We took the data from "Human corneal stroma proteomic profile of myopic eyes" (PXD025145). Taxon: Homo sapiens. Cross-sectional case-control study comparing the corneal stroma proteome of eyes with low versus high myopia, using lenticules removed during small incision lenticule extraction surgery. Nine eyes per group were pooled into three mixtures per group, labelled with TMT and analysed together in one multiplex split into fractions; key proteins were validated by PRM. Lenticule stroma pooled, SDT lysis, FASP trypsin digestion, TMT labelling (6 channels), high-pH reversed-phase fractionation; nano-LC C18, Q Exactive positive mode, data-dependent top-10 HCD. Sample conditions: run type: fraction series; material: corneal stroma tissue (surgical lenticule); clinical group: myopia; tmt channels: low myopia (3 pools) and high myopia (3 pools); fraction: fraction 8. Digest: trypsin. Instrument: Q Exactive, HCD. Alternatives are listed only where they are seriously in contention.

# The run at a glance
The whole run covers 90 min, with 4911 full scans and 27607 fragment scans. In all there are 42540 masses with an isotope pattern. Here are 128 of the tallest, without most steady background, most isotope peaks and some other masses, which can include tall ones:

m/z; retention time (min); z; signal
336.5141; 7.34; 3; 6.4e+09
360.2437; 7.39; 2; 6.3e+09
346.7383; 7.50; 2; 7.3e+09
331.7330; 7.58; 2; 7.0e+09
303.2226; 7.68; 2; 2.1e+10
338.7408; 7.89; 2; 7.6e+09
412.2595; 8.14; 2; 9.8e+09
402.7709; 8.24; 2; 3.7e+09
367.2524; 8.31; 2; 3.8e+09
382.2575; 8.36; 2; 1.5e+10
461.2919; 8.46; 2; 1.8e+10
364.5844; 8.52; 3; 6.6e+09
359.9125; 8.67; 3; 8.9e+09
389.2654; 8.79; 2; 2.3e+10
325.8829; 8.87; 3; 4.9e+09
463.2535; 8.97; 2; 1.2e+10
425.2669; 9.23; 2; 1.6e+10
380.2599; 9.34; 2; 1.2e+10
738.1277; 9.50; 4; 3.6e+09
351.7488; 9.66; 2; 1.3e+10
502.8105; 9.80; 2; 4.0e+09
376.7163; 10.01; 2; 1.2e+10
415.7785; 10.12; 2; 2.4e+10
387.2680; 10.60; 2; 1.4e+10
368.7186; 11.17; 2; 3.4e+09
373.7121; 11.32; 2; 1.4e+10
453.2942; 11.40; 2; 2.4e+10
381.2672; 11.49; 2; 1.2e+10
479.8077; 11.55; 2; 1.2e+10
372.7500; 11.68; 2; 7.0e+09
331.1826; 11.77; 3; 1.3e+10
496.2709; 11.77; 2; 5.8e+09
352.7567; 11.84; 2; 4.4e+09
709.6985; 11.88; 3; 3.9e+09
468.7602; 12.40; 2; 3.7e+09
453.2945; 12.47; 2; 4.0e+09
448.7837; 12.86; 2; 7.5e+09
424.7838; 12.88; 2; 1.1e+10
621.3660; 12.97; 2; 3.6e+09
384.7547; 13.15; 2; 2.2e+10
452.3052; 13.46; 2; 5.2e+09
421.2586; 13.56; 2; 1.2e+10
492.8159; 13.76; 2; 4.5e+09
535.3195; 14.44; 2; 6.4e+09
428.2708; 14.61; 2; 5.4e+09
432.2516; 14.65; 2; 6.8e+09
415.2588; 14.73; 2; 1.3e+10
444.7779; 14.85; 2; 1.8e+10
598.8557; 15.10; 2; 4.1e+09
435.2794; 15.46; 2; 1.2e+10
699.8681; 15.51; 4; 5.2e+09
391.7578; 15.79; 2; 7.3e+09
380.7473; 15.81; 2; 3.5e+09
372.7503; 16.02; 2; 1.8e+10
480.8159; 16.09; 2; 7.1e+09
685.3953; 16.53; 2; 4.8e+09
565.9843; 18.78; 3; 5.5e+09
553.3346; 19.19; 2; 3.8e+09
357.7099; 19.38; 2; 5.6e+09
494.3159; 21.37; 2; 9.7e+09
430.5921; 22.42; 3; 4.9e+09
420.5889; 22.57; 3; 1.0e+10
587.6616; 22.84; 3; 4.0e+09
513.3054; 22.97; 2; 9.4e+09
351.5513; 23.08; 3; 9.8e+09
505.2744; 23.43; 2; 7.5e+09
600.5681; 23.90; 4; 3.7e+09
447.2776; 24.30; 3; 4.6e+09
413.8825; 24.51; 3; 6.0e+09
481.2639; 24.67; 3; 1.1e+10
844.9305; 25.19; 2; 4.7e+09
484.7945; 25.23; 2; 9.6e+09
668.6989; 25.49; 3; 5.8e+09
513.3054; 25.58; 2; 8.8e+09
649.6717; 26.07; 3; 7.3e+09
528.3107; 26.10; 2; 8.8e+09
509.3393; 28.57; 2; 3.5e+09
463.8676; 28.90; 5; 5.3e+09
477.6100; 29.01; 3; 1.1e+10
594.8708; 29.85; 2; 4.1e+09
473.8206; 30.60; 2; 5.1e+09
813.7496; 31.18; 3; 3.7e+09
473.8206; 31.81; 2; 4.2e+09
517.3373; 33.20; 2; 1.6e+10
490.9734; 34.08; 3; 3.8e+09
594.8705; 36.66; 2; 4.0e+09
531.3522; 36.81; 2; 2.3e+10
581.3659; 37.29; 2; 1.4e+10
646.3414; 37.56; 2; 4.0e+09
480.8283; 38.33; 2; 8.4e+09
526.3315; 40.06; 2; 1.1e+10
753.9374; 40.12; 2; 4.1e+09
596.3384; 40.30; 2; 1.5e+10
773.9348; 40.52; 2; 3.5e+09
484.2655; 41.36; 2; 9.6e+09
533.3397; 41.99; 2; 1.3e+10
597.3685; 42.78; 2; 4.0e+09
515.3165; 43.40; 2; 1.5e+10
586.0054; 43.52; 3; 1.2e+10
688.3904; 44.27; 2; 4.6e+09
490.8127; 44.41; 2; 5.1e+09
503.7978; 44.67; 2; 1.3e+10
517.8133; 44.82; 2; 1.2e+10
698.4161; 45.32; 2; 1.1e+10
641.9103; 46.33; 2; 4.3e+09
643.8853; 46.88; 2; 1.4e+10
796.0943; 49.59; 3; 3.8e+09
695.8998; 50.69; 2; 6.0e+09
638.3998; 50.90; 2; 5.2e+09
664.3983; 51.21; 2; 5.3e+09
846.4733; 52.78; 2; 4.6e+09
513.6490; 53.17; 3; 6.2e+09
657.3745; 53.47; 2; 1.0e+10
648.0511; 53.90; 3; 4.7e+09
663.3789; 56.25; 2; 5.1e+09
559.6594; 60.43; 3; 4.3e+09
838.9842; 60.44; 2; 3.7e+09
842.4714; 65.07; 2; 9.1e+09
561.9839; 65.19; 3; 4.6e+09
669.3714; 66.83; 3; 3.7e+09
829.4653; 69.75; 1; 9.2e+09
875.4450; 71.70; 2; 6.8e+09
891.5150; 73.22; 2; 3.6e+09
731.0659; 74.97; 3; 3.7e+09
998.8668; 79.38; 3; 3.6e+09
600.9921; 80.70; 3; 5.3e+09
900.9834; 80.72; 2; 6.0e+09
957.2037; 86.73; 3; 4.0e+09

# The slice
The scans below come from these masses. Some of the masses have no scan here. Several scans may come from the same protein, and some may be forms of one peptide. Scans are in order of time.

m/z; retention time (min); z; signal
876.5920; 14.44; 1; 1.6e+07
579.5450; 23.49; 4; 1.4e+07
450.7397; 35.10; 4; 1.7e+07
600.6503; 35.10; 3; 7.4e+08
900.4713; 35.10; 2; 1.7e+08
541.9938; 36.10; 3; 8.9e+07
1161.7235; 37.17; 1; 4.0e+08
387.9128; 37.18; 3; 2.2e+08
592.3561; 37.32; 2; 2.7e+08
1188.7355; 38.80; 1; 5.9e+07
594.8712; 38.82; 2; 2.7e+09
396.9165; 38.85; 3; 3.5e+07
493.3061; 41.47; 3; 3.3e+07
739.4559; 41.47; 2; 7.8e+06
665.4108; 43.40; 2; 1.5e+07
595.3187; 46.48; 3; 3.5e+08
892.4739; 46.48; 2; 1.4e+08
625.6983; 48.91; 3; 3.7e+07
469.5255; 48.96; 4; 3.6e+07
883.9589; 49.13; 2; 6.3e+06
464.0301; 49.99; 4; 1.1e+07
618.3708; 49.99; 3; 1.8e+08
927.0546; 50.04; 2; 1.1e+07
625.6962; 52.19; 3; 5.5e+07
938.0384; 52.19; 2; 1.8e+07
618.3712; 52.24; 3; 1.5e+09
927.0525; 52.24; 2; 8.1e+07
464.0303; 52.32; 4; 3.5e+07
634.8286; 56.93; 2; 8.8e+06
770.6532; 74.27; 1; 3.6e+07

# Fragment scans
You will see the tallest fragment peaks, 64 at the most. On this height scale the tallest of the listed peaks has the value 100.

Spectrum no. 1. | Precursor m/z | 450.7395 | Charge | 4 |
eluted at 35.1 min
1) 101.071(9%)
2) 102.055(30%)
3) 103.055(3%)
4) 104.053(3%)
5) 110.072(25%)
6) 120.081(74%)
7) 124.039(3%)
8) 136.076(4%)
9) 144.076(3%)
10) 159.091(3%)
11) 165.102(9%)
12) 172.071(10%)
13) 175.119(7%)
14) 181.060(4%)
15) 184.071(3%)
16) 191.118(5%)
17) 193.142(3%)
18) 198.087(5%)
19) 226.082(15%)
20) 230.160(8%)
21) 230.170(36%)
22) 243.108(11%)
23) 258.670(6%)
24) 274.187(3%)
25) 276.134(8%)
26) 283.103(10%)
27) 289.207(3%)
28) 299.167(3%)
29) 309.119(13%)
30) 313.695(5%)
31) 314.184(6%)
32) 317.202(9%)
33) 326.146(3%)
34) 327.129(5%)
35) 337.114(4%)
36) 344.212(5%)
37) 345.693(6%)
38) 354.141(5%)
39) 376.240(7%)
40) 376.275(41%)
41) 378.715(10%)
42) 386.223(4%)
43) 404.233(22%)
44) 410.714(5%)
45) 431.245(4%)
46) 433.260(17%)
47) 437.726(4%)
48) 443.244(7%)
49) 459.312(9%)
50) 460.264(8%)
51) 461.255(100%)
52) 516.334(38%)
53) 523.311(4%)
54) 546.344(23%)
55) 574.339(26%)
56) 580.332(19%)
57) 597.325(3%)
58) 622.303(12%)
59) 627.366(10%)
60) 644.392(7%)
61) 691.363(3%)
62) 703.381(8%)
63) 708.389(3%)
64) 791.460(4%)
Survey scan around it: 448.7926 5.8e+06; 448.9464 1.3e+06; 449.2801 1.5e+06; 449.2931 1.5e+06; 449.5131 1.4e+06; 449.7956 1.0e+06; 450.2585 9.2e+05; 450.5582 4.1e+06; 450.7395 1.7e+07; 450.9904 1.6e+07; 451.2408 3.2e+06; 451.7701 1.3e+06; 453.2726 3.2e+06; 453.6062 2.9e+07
Peak assignments:
* 376.275 = y1 +K(+229.16)
* 523.311 = y2 +M(+15.99)
* 580.332 = y3 +G
* 708.389 = y4 +Q
* 317.202 = b1 +(+229.16)-S
* 404.233 = b2 +S
* 461.255 = b3 +G
* 574.339 = b4 +I
* 703.381 = b5 +E
* 459.312 = y2-CH4SO
* 516.334 = y3-CH4SO
* 644.392 = y4-CH4SO
* 691.363 = y4-NH3
* 791.460 = y5-CH4SO
* 386.223 = b2-H2O
* 443.244 = b3-H2O
* 289.207 = a1
* 376.240 = a2
* 433.260 = a3
* 546.344 = a4
* 144.076 = int(NG-CO)
* 172.071 = int(NG)
* 243.108 = int(NGA)
* 276.134 = int(FQ)
* 101.071 = Q immonium
* 102.055 = E immonium
* 104.053 = M immonium
* 120.081 = F immonium
* 230.170 = tag ion
What it could be:
- (+229.16)-SSGIENGAFQGM(+15.99)K(+229.16), 99%
Source protein: Decorin (DCN, P07585)

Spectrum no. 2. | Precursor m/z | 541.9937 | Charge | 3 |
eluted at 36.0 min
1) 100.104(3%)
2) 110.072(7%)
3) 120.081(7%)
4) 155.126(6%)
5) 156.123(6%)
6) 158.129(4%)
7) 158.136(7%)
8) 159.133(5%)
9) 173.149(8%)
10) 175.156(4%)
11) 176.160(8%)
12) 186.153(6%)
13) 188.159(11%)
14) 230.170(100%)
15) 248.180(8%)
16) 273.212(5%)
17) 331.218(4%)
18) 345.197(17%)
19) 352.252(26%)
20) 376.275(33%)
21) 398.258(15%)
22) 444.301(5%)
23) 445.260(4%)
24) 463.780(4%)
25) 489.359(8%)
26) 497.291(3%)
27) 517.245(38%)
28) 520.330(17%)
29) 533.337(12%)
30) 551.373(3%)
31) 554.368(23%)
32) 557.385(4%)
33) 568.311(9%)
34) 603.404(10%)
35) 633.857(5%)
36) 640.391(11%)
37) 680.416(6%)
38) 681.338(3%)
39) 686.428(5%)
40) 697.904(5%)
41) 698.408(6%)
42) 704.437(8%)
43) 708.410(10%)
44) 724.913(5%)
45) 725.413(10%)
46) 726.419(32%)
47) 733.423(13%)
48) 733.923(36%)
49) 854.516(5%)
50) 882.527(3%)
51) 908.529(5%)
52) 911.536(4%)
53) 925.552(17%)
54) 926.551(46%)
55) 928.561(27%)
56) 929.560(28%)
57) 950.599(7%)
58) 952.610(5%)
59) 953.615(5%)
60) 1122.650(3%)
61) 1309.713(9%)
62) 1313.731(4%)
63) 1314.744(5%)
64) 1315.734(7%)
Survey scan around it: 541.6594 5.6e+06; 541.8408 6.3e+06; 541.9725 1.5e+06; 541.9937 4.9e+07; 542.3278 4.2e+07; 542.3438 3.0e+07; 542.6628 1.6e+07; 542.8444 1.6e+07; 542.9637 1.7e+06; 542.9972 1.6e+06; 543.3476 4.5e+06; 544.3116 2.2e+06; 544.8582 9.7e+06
Peak assignments:
* 376.275 = y1 +K(+229.16)
* 489.359 = y2 +L
* 603.404 = y3 +N
* 554.368 = y5++ +FK(+229.16)
* 640.391 = y7++ +GD
* 345.197 = b1 +(+229.16)-D
* 517.245 = b3 +GD
* 568.311 = b6++ +FK(+229.16)N
* 120.081 = F immonium
* 230.170 = tag ion
What it could be:
- (+229.16)-DGDFK(+229.16)NLK(+229.16), 98%
Source protein: Decorin (DCN, P07585)

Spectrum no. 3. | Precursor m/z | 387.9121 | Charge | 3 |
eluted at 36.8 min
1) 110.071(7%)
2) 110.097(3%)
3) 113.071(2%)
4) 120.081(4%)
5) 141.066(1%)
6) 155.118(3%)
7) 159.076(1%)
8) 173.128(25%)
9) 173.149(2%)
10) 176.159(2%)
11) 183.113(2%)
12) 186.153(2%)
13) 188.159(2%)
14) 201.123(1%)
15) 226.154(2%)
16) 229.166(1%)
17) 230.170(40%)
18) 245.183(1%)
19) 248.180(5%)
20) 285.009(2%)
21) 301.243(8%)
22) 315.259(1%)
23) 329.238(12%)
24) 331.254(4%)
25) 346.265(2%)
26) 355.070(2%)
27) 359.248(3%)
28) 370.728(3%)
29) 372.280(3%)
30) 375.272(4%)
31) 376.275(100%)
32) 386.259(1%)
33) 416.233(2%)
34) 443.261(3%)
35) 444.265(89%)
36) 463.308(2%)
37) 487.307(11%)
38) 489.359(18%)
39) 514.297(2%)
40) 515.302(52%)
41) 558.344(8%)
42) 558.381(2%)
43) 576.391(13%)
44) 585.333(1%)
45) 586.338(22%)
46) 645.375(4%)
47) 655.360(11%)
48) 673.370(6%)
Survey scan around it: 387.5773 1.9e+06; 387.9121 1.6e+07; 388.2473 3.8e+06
Peak assignments:
* 376.275 = y1 +K(+229.16)
* 489.359 = y2 +L
* 245.183 = y2++
* 576.391 = y3 +S
* 329.238 = b1 +(+229.16)-V
* 444.265 = b2 +D
* 515.302 = b3 +A
* 586.338 = b4 +A
* 673.370 = b5 +S
* 359.248 = y1-NH3
* 558.381 = y3-H2O
* 655.360 = b5-H2O
* 301.243 = a1
* 487.307 = a3
* 558.344 = a4
* 645.375 = a5
* 141.066 = int(AS-H2O)
* 159.076 = int(AS)
* 173.128 = int(SL-CO)
* 183.113 = int(SL-H2O)
* 201.123 = int(SL)
* 230.170 = tag ion
What it could be:
- (+229.16)-VDAASLK(+229.16), 98%
Source protein: Decorin (DCN, P07585)

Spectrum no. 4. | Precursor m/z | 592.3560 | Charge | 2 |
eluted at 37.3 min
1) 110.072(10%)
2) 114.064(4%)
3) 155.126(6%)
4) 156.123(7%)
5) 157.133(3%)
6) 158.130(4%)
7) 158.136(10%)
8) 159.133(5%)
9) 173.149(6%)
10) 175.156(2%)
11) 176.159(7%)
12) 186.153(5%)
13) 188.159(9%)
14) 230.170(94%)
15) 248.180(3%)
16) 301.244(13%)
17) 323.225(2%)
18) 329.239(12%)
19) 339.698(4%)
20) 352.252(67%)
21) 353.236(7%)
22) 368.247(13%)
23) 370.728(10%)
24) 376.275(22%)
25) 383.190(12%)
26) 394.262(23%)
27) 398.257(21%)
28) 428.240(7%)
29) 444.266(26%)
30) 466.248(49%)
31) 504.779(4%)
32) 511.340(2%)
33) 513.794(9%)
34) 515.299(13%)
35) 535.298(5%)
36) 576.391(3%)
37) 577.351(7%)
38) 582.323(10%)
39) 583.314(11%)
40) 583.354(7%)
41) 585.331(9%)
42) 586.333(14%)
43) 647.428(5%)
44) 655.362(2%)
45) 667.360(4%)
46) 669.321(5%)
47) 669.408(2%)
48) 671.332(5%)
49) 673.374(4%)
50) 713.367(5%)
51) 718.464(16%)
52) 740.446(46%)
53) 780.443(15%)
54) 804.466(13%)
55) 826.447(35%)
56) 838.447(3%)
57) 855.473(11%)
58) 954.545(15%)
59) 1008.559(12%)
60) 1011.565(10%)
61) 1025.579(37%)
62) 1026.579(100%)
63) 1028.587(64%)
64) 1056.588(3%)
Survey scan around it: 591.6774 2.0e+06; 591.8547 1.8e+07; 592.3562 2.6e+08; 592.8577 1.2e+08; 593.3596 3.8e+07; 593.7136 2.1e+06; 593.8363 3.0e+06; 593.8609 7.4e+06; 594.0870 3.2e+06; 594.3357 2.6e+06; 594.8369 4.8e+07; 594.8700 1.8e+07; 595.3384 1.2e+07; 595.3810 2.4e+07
Peak assignments: no assignments
What it could be: not identified

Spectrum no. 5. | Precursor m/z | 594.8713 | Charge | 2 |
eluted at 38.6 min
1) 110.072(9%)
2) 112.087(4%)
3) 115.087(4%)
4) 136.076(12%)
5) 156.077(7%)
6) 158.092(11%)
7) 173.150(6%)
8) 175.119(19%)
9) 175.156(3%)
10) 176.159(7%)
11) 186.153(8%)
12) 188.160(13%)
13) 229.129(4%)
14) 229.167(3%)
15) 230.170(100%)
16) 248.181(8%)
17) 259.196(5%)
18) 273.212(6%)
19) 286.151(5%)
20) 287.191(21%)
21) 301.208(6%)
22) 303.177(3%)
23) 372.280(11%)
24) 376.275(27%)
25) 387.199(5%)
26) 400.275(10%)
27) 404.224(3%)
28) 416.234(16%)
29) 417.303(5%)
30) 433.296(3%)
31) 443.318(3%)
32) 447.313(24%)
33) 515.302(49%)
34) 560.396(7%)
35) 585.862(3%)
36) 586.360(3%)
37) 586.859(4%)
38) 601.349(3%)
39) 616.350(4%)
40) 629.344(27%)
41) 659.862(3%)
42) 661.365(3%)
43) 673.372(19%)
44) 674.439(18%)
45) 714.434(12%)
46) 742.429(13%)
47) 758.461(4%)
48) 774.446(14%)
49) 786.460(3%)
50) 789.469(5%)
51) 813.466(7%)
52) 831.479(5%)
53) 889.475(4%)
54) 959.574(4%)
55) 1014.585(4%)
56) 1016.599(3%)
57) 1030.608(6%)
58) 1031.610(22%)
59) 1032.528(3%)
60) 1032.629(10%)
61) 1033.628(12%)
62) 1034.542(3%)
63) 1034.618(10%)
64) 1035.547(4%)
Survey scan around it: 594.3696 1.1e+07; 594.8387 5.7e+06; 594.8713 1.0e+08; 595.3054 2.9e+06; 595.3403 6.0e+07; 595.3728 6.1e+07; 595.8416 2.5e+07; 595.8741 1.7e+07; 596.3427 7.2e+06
Peak assignments:
* 376.275 = y1 +K(+229.16)
* 447.313 = y2 +A
* 560.396 = y3 +L
* 674.439 = y4 +N
* 789.469 = y5 +N(+0.98)
* 287.191 = b1 +(+229.16)-G
* 400.275 = b2 +L
* 515.302 = b3 +N(+0.98)
* 629.344 = b4 +N
* 742.429 = b5 +L
* 813.466 = b6 +A
* 259.196 = a1
* 372.280 = a2
* 601.349 = a4
* 714.434 = a5
* 585.862 = prec-H2O++
* 586.360 = prec-NH3++
* 230.170 = tag ion
* 586.859 = prec-NH3++ iso1
What it could be:
- (+229.16)-GLN(+0.98)NLAK(+229.16), 99%
Source protein: Decorin (DCN, P07585)

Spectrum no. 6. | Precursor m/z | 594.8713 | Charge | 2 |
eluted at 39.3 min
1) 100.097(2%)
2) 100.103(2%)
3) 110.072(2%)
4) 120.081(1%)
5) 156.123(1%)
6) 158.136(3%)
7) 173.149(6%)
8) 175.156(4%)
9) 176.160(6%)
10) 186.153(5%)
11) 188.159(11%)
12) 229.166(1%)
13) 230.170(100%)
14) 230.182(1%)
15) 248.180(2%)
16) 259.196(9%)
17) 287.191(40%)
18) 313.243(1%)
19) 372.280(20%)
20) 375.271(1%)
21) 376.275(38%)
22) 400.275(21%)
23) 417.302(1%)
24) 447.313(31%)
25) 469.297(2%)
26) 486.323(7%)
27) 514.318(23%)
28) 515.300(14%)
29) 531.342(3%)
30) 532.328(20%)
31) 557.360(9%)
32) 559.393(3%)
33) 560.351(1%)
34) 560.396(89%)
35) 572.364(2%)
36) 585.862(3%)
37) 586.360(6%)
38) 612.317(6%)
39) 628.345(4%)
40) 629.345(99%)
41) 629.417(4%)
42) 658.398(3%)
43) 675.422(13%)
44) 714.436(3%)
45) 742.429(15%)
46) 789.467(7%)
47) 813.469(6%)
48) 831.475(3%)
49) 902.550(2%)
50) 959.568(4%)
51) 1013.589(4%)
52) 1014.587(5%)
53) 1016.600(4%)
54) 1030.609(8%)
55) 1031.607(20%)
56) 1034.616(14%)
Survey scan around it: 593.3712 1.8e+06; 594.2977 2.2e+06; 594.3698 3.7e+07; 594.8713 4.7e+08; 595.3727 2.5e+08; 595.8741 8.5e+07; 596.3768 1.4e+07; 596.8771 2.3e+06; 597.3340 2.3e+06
The same precursor as scan 5. A modification may sit on another residue here, which would move the fragments between the two sites. Shared peaks include that scan's b2, b4, b5, b6, y1, y2, y3 and y5.
Peak assignments:
* 376.275 = y1 +K(+229.16)
* 447.313 = y2 +A
* 560.396 = y3 +L
* 675.422 = y4 +N(+0.98)
* 789.467 = y5 +N
* 902.550 = y6 +L
* 287.191 = b1 +(+229.16)-G
* 400.275 = b2 +L
* 514.318 = b3 +N
* 629.345 = b4 +N(+0.98)
* 742.429 = b5 +L
* 813.469 = b6 +A
* 658.398 = y4-NH3
* 612.317 = b4-NH3
* 259.196 = a1
* 372.280 = a2
* 486.323 = a3
* 714.436 = a5
* 585.862 = prec-H2O++
* 586.360 = prec-NH3++
* 230.170 = tag ion
What it could be:
- (+229.16)-GLNN(+0.98)LAK(+229.16), 99%
Source protein: Decorin (DCN, P07585)

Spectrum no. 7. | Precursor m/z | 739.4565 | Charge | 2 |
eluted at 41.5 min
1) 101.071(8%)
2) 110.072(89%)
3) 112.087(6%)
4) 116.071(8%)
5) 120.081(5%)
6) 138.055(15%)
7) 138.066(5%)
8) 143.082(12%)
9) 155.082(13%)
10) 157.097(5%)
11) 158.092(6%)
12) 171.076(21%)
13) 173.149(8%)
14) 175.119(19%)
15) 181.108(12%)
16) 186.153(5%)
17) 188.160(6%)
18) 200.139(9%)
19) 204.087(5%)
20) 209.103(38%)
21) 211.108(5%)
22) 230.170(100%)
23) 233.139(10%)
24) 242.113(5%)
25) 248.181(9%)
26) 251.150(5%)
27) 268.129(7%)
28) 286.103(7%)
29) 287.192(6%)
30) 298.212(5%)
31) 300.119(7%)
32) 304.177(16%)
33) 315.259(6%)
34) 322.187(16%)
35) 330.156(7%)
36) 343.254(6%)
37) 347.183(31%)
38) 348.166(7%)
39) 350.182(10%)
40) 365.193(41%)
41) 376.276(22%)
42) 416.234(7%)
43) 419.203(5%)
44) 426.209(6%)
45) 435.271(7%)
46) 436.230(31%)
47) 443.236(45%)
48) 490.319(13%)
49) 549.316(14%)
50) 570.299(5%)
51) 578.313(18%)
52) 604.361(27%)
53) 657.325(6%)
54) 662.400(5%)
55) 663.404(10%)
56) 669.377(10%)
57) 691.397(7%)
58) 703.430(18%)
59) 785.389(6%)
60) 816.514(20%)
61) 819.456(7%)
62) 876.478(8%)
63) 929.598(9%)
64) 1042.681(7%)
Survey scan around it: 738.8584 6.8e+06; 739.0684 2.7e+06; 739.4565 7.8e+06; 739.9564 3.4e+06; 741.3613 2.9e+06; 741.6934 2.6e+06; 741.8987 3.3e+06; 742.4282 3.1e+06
Peak assignments:
* 376.276 = y1 +K(+229.16)
* 490.319 = y2 +N
* 604.361 = y3 +N
* 703.430 = y4 +V
* 816.514 = y5 +L
* 929.598 = y6 +I
* 1042.681 = y7 +L
* 365.193 = b3 +NLH
* 436.230 = b4 +A
* 549.316 = b5 +L
* 662.400 = b6 +I
* 211.108 = b2-NH3
* 347.183 = b3-H2O
* 348.166 = b3-NH3
* 419.203 = b4-NH3
* 200.139 = a2
* 298.212 = int(ALI)
* 322.187 = int(LHA)
* 435.271 = int(LHAL)
* 110.072 = H immonium
* 230.170 = tag ion
What it could be:
- NLHALILVNNK(+229.16), 99%
Source protein: Decorin (DCN, P07585)

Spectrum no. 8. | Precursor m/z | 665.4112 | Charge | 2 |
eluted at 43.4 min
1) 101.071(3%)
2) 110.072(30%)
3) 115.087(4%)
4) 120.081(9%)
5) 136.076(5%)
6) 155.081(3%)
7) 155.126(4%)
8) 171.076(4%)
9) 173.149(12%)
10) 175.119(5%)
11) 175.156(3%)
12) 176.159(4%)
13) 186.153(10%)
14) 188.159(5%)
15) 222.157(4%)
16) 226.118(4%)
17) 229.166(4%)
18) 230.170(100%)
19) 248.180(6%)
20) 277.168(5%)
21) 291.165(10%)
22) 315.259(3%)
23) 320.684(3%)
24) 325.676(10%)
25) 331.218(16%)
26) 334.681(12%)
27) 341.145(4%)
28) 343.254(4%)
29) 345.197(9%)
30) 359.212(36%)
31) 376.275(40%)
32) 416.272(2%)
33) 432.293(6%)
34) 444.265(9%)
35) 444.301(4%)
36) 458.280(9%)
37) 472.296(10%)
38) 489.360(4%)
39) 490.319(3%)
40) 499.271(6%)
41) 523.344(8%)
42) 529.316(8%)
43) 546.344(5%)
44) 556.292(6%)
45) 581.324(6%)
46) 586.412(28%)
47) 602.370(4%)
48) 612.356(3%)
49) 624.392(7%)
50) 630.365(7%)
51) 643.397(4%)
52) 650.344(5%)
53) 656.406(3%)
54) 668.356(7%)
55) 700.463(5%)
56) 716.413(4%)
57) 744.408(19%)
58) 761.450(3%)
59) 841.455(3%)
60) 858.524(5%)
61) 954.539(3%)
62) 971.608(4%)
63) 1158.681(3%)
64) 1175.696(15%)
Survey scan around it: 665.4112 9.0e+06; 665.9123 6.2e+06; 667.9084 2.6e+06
Peak assignments:
* 376.275 = y1 +K(+229.16)
* 489.360 = y2 +L
* 586.412 = y3 +P
* 858.524 = y6 +GTN
* 971.608 = y7 +L
* 359.212 = b1 +(+229.16)-E
* 472.296 = b2 +L
* 529.316 = b3 +G
* 630.365 = b4 +T
* 744.408 = b5 +N
* 841.455 = b6 +P
* 954.539 = b7 +L
* 612.356 = b4-H2O
* 331.218 = a1
* 444.301 = a2
* 602.370 = a4
* 716.413 = a5
* 656.406 = prec-H2O++
* 230.170 = tag ion
What it could be:
- (+229.16)-ELGTNPLK(+229.16), 99%
Source protein: Decorin (DCN, P07585)

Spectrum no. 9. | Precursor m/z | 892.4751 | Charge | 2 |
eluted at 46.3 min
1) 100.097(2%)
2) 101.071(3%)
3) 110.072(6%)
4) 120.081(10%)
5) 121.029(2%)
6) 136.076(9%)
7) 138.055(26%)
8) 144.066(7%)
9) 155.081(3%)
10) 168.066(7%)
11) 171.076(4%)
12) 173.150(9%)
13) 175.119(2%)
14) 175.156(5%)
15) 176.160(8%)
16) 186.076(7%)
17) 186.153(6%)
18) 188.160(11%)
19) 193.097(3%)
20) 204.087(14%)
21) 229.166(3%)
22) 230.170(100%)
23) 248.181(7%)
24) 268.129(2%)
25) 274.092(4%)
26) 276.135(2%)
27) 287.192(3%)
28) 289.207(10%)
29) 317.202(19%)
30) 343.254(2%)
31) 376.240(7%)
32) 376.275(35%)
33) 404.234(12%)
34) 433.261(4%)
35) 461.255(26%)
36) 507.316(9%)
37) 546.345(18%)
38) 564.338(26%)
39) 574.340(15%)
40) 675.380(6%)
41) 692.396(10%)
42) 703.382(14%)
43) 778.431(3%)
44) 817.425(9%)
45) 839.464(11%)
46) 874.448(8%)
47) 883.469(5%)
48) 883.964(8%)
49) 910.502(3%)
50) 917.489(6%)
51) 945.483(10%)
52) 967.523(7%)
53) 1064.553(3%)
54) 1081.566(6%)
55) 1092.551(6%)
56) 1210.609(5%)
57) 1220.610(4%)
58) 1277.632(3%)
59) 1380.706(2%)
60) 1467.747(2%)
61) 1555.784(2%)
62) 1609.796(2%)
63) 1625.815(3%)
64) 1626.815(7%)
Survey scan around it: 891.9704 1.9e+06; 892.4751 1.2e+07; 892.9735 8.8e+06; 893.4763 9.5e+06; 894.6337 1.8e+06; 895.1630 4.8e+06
Against scan 1, the neutral mass is about 15.99 Da lighter. Shared peaks include scan 1's b1, b2, b3, b4, b5 and y1. Moved by the same mass: that scan's y2 to 507.316, y3 to 564.338, y4 to 692.396.
Peak assignments:
* 376.275 = y1 +K(+229.16)
* 507.316 = y2 +M
* 564.338 = y3 +G
* 692.396 = y4 +Q
* 839.464 = y5 +F
* 910.502 = y6 +A
* 967.523 = y7 +G
* 1081.566 = y8 +N
* 1210.609 = y9 +E
* 1380.706 = y11 +GI
* 1467.747 = y12 +S
* 317.202 = b1 +(+229.16)-S
* 404.234 = b2 +S
* 461.255 = b3 +G
* 574.340 = b4 +I
* 703.382 = b5 +E
* 817.425 = b6 +N
* 874.448 = b7 +G
* 945.483 = b8 +A
* 1092.551 = b9 +F
* 1220.610 = b10 +Q
* 1277.632 = b11 +G
* 289.207 = a1
* 376.240 = a2
* 433.261 = a3
* 546.345 = a4
* 917.489 = a8
* 1064.553 = a9
* 883.469 = prec-H2O++
* 883.964 = prec-NH3++
* 276.135 = int(FQ)
* 101.071 = Q immonium
* 120.081 = F immonium
* 230.170 = tag ion
What it could be:
- (+229.16)-SSGIENGAFQGMK(+229.16), 99%
Source protein: Decorin (DCN, P07585)

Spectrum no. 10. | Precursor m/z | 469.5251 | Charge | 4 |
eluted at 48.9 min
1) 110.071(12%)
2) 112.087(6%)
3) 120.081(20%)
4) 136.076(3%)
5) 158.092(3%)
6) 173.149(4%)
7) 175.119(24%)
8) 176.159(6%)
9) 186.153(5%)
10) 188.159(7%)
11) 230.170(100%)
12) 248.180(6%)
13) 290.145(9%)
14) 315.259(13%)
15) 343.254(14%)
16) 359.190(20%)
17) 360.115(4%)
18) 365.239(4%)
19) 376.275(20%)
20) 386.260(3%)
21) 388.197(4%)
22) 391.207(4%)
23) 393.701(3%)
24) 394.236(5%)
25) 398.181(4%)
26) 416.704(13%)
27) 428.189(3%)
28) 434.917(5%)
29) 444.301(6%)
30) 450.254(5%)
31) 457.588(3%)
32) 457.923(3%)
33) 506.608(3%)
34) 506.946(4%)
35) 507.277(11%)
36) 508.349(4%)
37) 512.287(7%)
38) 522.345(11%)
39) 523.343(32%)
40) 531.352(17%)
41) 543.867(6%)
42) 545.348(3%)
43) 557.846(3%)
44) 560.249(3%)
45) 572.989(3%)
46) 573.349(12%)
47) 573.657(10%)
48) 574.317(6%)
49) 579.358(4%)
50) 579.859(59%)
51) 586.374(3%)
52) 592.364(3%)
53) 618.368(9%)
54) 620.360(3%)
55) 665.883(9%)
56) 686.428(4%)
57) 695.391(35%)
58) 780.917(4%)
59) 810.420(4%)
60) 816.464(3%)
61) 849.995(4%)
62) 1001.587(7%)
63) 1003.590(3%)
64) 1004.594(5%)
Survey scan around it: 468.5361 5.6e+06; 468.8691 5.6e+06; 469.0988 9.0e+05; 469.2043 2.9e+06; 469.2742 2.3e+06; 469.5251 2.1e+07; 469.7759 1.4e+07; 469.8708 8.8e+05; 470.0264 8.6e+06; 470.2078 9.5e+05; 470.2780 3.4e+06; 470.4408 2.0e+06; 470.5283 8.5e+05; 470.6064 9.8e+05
Peak assignments:
* 376.275 = y1 +K(+229.16)
* 523.343 = y2 +F
* 359.190 = y4++ +GD(+21.98)
* 416.704 = y5++ +D
* 434.917 = y7+++ +IK(+229.16)
* 343.254 = b1 +(+229.16)-I
* 444.301 = b2 +T
* 573.349 = b3 +E
* 686.428 = b4 +I
* 522.345 = b5++ +K(+229.16)
* 579.859 = b6++ +D
* 315.259 = a1
* 545.348 = a3
* 586.374 = int(IK(+229.16)D)
* 120.081 = F immonium
* 230.170 = tag ion
What it could be:
- (+229.16)-ITEIK(+229.16)DGDFK(+229.16) with a sodium ion in place of a proton (+21.982 Da); the site is not settled, 90%
Source protein: Decorin (DCN, P07585)

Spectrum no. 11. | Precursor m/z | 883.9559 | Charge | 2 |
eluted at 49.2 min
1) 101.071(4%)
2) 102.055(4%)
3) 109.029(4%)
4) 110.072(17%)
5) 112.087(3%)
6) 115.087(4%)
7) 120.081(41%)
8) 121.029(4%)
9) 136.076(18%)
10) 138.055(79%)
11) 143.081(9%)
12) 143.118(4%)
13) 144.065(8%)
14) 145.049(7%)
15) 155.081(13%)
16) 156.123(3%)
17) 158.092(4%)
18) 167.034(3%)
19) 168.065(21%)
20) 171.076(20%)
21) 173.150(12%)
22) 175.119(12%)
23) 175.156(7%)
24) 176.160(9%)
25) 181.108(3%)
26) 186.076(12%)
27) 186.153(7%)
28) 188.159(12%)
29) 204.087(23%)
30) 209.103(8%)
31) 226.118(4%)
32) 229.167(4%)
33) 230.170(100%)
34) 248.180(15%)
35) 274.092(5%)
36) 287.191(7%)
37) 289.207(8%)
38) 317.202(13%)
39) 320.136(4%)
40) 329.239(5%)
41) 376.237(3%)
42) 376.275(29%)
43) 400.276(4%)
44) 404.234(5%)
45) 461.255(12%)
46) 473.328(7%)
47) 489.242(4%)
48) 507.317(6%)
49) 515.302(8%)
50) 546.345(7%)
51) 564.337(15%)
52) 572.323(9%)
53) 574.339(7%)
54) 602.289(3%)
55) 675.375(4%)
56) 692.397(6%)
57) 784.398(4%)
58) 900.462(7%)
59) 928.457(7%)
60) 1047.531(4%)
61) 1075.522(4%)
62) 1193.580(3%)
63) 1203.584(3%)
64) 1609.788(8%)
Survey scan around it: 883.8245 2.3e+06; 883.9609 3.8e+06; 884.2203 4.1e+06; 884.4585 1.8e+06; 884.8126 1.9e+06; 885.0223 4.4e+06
Peak assignments:
* 376.275 = y1 +K(+229.16)
* 507.317 = y2 +M
* 564.337 = y3 +G
* 692.397 = y4 +Q
* 1193.580 = y9
* 317.202 = b1 +(+229.16)-S
* 404.234 = b2 +S
* 461.255 = b3 +G
* 574.339 = b4 +I
* 928.457 = b8
* 1075.522 = b9 +F
* 1203.584 = b10 +Q
* 675.375 = y4-NH3
* 289.207 = a1
* 376.237 = a2
* 546.345 = a4
* 900.462 = a8
* 1047.531 = a9
* 101.071 = Q immonium
* 102.055 = E immonium
* 120.081 = F immonium
* 230.170 = tag ion
What it could be:
- (+229.16)-SSGIEN(-17.03)GAFQGMK(+229.16), 35%
Source protein: Decorin (DCN, P07585), if the peptide is right

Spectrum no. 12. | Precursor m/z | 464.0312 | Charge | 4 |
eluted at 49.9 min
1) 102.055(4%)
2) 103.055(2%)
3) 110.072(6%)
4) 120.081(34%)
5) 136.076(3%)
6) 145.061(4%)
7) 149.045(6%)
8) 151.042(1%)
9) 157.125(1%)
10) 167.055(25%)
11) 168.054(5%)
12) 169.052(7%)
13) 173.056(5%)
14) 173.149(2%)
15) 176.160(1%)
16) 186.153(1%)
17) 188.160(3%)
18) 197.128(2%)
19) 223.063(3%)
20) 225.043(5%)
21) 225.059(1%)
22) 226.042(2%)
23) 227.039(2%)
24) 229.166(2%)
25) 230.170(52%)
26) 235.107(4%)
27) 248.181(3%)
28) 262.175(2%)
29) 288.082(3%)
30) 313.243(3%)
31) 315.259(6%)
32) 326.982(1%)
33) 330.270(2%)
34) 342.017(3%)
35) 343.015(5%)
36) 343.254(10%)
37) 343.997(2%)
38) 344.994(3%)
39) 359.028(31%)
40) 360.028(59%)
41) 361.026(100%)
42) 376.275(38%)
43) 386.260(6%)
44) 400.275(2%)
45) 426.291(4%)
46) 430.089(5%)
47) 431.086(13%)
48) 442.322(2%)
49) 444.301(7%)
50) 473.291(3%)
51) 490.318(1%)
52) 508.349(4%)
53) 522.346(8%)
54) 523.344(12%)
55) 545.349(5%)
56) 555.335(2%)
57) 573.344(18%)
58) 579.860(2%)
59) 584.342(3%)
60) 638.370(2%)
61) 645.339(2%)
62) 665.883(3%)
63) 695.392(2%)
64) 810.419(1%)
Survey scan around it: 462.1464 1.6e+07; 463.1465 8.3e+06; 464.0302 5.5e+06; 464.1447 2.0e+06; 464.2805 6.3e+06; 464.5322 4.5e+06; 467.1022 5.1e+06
Against scan 10, the neutral mass is about 21.98 Da lighter. Recurring here: that scan's b1, b2, b3, b5++, b6++, y1 and y2.
Peak assignments:
* 376.275 = y1 +K(+229.16)
* 523.344 = y2 +F
* 262.175 = y2++
* 638.370 = y3 +D
* 695.392 = y4 +G
* 810.419 = y5 +D
* 584.342 = y6++ +K(+229.16)
* 343.254 = b1 +(+229.16)-I
* 444.301 = b2 +T
* 573.344 = b3 +E
* 522.346 = b5++ +IK(+229.16)
* 579.860 = b6++ +D
* 665.883 = b8++ +GD
* 426.291 = b2-H2O
* 555.335 = b3-H2O
* 315.259 = a1
* 545.349 = a3
* 288.082 = int(DGD)
* 645.339 = int(K(+229.16)DGD)
* 102.055 = E immonium
* 120.081 = F immonium
* 230.170 = tag ion
What it could be:
- (+229.16)-ITEIK(+229.16)DGDFK(+229.16), 99%
Source protein: Decorin (DCN, P07585)

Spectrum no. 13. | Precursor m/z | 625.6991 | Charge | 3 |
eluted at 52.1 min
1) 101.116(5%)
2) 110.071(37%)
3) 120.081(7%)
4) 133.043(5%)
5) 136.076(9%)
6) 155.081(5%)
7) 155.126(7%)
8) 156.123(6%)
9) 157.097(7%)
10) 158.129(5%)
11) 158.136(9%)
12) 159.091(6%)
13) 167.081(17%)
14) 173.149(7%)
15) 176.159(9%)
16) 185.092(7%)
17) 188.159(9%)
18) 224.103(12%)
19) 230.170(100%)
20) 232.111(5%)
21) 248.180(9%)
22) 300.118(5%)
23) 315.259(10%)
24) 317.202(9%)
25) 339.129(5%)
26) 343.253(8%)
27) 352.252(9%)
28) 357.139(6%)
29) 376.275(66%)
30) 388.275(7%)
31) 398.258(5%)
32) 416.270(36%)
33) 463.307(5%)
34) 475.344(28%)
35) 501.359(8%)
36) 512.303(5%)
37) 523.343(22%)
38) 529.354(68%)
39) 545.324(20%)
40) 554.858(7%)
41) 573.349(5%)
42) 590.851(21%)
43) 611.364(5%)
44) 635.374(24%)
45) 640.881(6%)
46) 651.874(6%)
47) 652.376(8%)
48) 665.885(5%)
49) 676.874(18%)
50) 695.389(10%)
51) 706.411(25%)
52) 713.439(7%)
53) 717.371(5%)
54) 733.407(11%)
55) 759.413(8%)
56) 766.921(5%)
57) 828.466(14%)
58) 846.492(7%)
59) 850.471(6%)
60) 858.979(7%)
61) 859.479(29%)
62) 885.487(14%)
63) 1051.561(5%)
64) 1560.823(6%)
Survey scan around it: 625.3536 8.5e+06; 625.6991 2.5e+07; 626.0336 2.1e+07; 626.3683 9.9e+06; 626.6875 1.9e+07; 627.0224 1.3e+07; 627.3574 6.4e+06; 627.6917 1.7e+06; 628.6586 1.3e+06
The same neutral mass as scan 10, at another charge, but 3 min later. Shared peaks include that scan's b1, b3, y1 and y2.
Peak assignments:
* 376.275 = y1 +K(+229.16)
* 523.343 = y2 +F
* 717.371 = y4 +GD(+21.98)
* 651.874 = y7++ +IK(+229.16)D
* 766.921 = y9++ +TE
* 343.253 = b1 +(+229.16)-I
* 573.349 = b3 +TE
* 676.874 = b8++
* 315.259 = a1
* 120.081 = F immonium
* 230.170 = tag ion
* 652.376 = y7++ iso1
What it could be:
- (+229.16)-ITEIK(+229.16)DGDFK(+229.16) + a sodium ion in place of a proton (+21.982 Da) (site open), 90%
Source protein: Decorin (DCN, P07585)

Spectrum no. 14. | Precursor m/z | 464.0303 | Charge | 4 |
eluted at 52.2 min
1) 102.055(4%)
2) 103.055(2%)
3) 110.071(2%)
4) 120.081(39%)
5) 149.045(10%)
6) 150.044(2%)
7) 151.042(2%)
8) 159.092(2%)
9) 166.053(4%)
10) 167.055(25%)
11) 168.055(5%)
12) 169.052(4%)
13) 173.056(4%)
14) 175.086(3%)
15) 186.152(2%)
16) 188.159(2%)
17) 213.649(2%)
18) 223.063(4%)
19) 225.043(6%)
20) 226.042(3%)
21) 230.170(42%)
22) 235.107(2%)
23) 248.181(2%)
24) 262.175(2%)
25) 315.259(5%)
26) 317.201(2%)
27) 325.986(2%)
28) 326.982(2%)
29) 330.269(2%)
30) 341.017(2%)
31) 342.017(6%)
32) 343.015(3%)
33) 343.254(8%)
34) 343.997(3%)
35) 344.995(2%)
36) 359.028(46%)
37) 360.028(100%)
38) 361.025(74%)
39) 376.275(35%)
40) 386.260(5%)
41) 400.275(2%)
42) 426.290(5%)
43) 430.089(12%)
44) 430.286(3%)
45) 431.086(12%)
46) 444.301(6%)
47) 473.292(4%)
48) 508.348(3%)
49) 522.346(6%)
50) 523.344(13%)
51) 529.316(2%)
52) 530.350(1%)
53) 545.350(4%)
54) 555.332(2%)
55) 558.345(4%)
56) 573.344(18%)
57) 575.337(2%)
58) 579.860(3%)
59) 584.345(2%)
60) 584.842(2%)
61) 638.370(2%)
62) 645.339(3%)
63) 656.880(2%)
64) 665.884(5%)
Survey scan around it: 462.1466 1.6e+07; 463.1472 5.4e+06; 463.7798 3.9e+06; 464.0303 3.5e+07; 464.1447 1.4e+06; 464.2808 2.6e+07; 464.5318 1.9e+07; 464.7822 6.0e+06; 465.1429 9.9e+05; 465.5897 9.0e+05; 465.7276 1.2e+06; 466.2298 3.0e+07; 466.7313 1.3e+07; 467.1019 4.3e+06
Same precursor as scan 12, but 2 min later. Recurring here: scan 12's b5++, b6++, b8++, y1, y2, y2++, y3 and y6++.
Peak assignments:
* 376.275 = y1 +K(+229.16)
* 523.344 = y2 +F
* 262.175 = y2++
* 638.370 = y3 +D
* 584.345 = y6++ +K(+229.16)DG
* 343.254 = b1 +(+229.16)-I
* 444.301 = b2 +T
* 573.344 = b3 +E
* 522.346 = b5++ +IK(+229.16)
* 579.860 = b6++ +D
* 665.884 = b8++ +GD
* 575.337 = y6-H2O++
* 426.290 = b2-H2O
* 555.332 = b3-H2O
* 656.880 = b8-H2O++
* 315.259 = a1
* 545.350 = a3
* 645.339 = int(K(+229.16)DGD)
* 102.055 = E immonium
* 120.081 = F immonium
* 230.170 = tag ion
* 584.842 = y6++ iso1
What it could be:
- (+229.16)-ITEIK(+229.16)DGDFK(+229.16), 99%
Source protein: Decorin (DCN, P07585)

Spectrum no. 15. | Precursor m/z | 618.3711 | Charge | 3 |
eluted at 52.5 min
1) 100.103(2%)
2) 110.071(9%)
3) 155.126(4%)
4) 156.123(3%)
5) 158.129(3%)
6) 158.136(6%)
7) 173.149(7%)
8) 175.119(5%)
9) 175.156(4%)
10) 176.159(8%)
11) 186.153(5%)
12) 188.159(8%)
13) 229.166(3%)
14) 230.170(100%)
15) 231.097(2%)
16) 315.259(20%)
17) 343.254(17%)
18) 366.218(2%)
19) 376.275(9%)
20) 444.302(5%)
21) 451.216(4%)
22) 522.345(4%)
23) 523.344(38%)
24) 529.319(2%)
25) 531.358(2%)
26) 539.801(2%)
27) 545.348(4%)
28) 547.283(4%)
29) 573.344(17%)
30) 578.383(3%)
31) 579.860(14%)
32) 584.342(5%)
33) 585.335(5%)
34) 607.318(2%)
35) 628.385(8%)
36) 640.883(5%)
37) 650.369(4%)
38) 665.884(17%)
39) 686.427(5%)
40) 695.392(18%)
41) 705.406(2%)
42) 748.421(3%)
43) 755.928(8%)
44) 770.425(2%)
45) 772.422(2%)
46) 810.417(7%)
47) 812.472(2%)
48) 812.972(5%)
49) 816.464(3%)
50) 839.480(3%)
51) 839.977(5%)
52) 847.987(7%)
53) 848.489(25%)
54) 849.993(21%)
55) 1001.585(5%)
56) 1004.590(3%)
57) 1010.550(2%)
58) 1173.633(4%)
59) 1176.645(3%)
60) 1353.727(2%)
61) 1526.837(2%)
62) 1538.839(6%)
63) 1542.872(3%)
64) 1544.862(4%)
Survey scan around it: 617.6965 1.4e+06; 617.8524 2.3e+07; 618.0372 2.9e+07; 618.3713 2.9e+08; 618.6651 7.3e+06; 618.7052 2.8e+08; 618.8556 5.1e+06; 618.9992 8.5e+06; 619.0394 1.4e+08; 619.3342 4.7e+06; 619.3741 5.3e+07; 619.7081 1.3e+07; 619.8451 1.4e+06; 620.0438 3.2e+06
Same neutral mass as scan 14, at another charge and at about the same time. Recurring here: scan 14's b2, b3, b5++, b6++, b8++, y1, y2 and y6++.
Peak assignments:
* 376.275 = y1 +K(+229.16)
* 523.344 = y2 +F
* 695.392 = y4 +GD
* 810.417 = y5 +D
* 584.342 = y6++ +K(+229.16)
* 640.883 = y7++ +I
* 705.406 = y8++ +E
* 755.928 = y9++ +T
* 343.254 = b1 +(+229.16)-I
* 444.302 = b2 +T
* 573.344 = b3 +E
* 686.427 = b4 +I
* 522.345 = b5++ +K(+229.16)
* 579.860 = b6++ +D
* 665.884 = b8++ +GD
* 315.259 = a1
* 545.348 = a3
* 230.170 = tag ion
What it could be:
- (+229.16)-ITEIK(+229.16)DGDFK(+229.16), 99%
Source protein: Decorin (DCN, P07585)

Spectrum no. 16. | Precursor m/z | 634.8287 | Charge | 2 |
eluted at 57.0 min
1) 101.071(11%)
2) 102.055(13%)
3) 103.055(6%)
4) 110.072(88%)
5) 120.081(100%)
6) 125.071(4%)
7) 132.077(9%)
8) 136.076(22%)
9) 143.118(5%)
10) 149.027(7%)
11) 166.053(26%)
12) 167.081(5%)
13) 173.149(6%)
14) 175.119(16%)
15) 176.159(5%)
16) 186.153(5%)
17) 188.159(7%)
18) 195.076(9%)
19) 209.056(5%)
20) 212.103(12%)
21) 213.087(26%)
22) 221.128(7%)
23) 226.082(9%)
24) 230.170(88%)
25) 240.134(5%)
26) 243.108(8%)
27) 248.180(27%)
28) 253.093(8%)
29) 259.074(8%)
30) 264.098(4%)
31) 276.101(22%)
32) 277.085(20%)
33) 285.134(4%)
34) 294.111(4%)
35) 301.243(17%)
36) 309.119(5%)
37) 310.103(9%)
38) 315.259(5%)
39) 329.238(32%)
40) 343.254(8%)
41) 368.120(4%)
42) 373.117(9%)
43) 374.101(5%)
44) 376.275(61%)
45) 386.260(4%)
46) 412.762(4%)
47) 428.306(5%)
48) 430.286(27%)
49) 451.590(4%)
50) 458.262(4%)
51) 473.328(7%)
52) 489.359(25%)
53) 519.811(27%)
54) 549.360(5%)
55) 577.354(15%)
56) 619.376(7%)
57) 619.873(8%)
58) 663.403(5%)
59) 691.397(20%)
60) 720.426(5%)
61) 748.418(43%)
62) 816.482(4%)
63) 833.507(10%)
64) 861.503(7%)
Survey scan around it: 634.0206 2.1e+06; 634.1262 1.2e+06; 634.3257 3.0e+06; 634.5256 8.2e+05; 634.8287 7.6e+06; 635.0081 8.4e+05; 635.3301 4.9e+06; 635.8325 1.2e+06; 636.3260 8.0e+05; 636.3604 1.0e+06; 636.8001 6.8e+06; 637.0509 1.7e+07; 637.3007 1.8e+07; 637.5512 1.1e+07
Peak assignments:
* 166.053 = y1 +M(+15.99)
* 294.111 = y2 +Q
* 329.238 = b1 +(+229.16)-V
* 430.286 = b2 +T
* 577.354 = b3 +F
* 691.397 = b4 +N
* 748.418 = b5 +G
* 861.503 = b6 +L
* 102.055 = y1-CH4SO
* 276.101 = y2-H2O
* 277.085 = y2-NH3
* 301.243 = a1
* 549.360 = a3
* 663.403 = a4
* 720.426 = a5
* 833.507 = a6
* 101.071 = Q immonium
* 120.081 = F immonium
* 230.170 = tag ion
What it could be:
- (+229.16)-VTFNGLNQM(+15.99), 99%
Source protein: Decorin (DCN, P07585)

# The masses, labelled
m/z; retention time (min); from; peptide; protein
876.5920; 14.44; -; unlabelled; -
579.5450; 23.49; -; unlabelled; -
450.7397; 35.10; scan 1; (+229.16)-SSGIENGAFQGM(+15.99)K(+229.16); DCN
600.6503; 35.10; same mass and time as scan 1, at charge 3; (+229.16)-SSGIENGAFQGM(+15.99)K(+229.16); DCN
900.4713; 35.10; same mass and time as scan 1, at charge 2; (+229.16)-SSGIENGAFQGM(+15.99)K(+229.16); DCN
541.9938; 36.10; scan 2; (+229.16)-DGDFK(+229.16)NLK(+229.16); DCN
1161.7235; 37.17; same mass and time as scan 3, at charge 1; (+229.16)-VDAASLK(+229.16); DCN
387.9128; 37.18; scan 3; (+229.16)-VDAASLK(+229.16); DCN
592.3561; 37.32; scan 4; unlabelled; -
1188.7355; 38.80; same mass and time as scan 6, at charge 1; (+229.16)-GLNN(+0.98)LAK(+229.16); DCN
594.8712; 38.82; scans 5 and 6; (+229.16)-GLN(+0.98)NLAK(+229.16); DCN
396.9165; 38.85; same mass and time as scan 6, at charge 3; (+229.16)-GLNN(+0.98)LAK(+229.16); DCN
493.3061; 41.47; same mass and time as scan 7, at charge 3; NLHALILVNNK(+229.16); DCN
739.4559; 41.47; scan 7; NLHALILVNNK(+229.16); DCN
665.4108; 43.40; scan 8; (+229.16)-ELGTNPLK(+229.16); DCN
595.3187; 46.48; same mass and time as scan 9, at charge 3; (+229.16)-SSGIENGAFQGMK(+229.16); DCN
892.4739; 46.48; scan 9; (+229.16)-SSGIENGAFQGMK(+229.16); DCN
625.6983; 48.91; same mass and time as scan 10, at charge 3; (+229.16)-ITEIK(+229.16)DGDFK(+229.16), carrying a sodium ion in place of a proton (+21.982 Da) at an undetermined site; DCN
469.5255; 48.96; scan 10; (+229.16)-ITEIK(+229.16)DGDFK(+229.16) + a sodium ion in place of a proton (+21.982 Da) (site open); DCN
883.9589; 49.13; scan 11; (+229.16)-SSGIEN(-17.03)GAFQGMK(+229.16) (only a guess); DCN, if the peptide is right
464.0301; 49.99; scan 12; (+229.16)-ITEIK(+229.16)DGDFK(+229.16); DCN
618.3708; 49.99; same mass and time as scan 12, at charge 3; (+229.16)-ITEIK(+229.16)DGDFK(+229.16); DCN
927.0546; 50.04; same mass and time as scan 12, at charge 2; (+229.16)-ITEIK(+229.16)DGDFK(+229.16); DCN
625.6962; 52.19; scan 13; (+229.16)-ITEIK(+229.16)DGDFK(+229.16) plus a sodium ion in place of a proton (+21.982 Da), site not determined; DCN
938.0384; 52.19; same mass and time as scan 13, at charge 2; (+229.16)-ITEIK(+229.16)DGDFK(+229.16) plus a sodium ion in place of a proton (+21.982 Da), site not determined; DCN
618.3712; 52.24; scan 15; (+229.16)-ITEIK(+229.16)DGDFK(+229.16); DCN
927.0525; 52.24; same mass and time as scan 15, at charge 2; (+229.16)-ITEIK(+229.16)DGDFK(+229.16); DCN
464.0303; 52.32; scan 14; (+229.16)-ITEIK(+229.16)DGDFK(+229.16); DCN
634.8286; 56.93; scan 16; (+229.16)-VTFNGLNQM(+15.99); DCN
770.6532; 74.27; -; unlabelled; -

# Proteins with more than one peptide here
- Scans 1, 2, 3, 5, 6, 7, 8, 9, 10, 12, 13, 14, 15 and 16: 8 peptides of Decorin (DCN, P07585). These scans cover residues 93-116, 168-176, 180-200 and 236-249 of its 359 residues. Scan 11 may belong here too.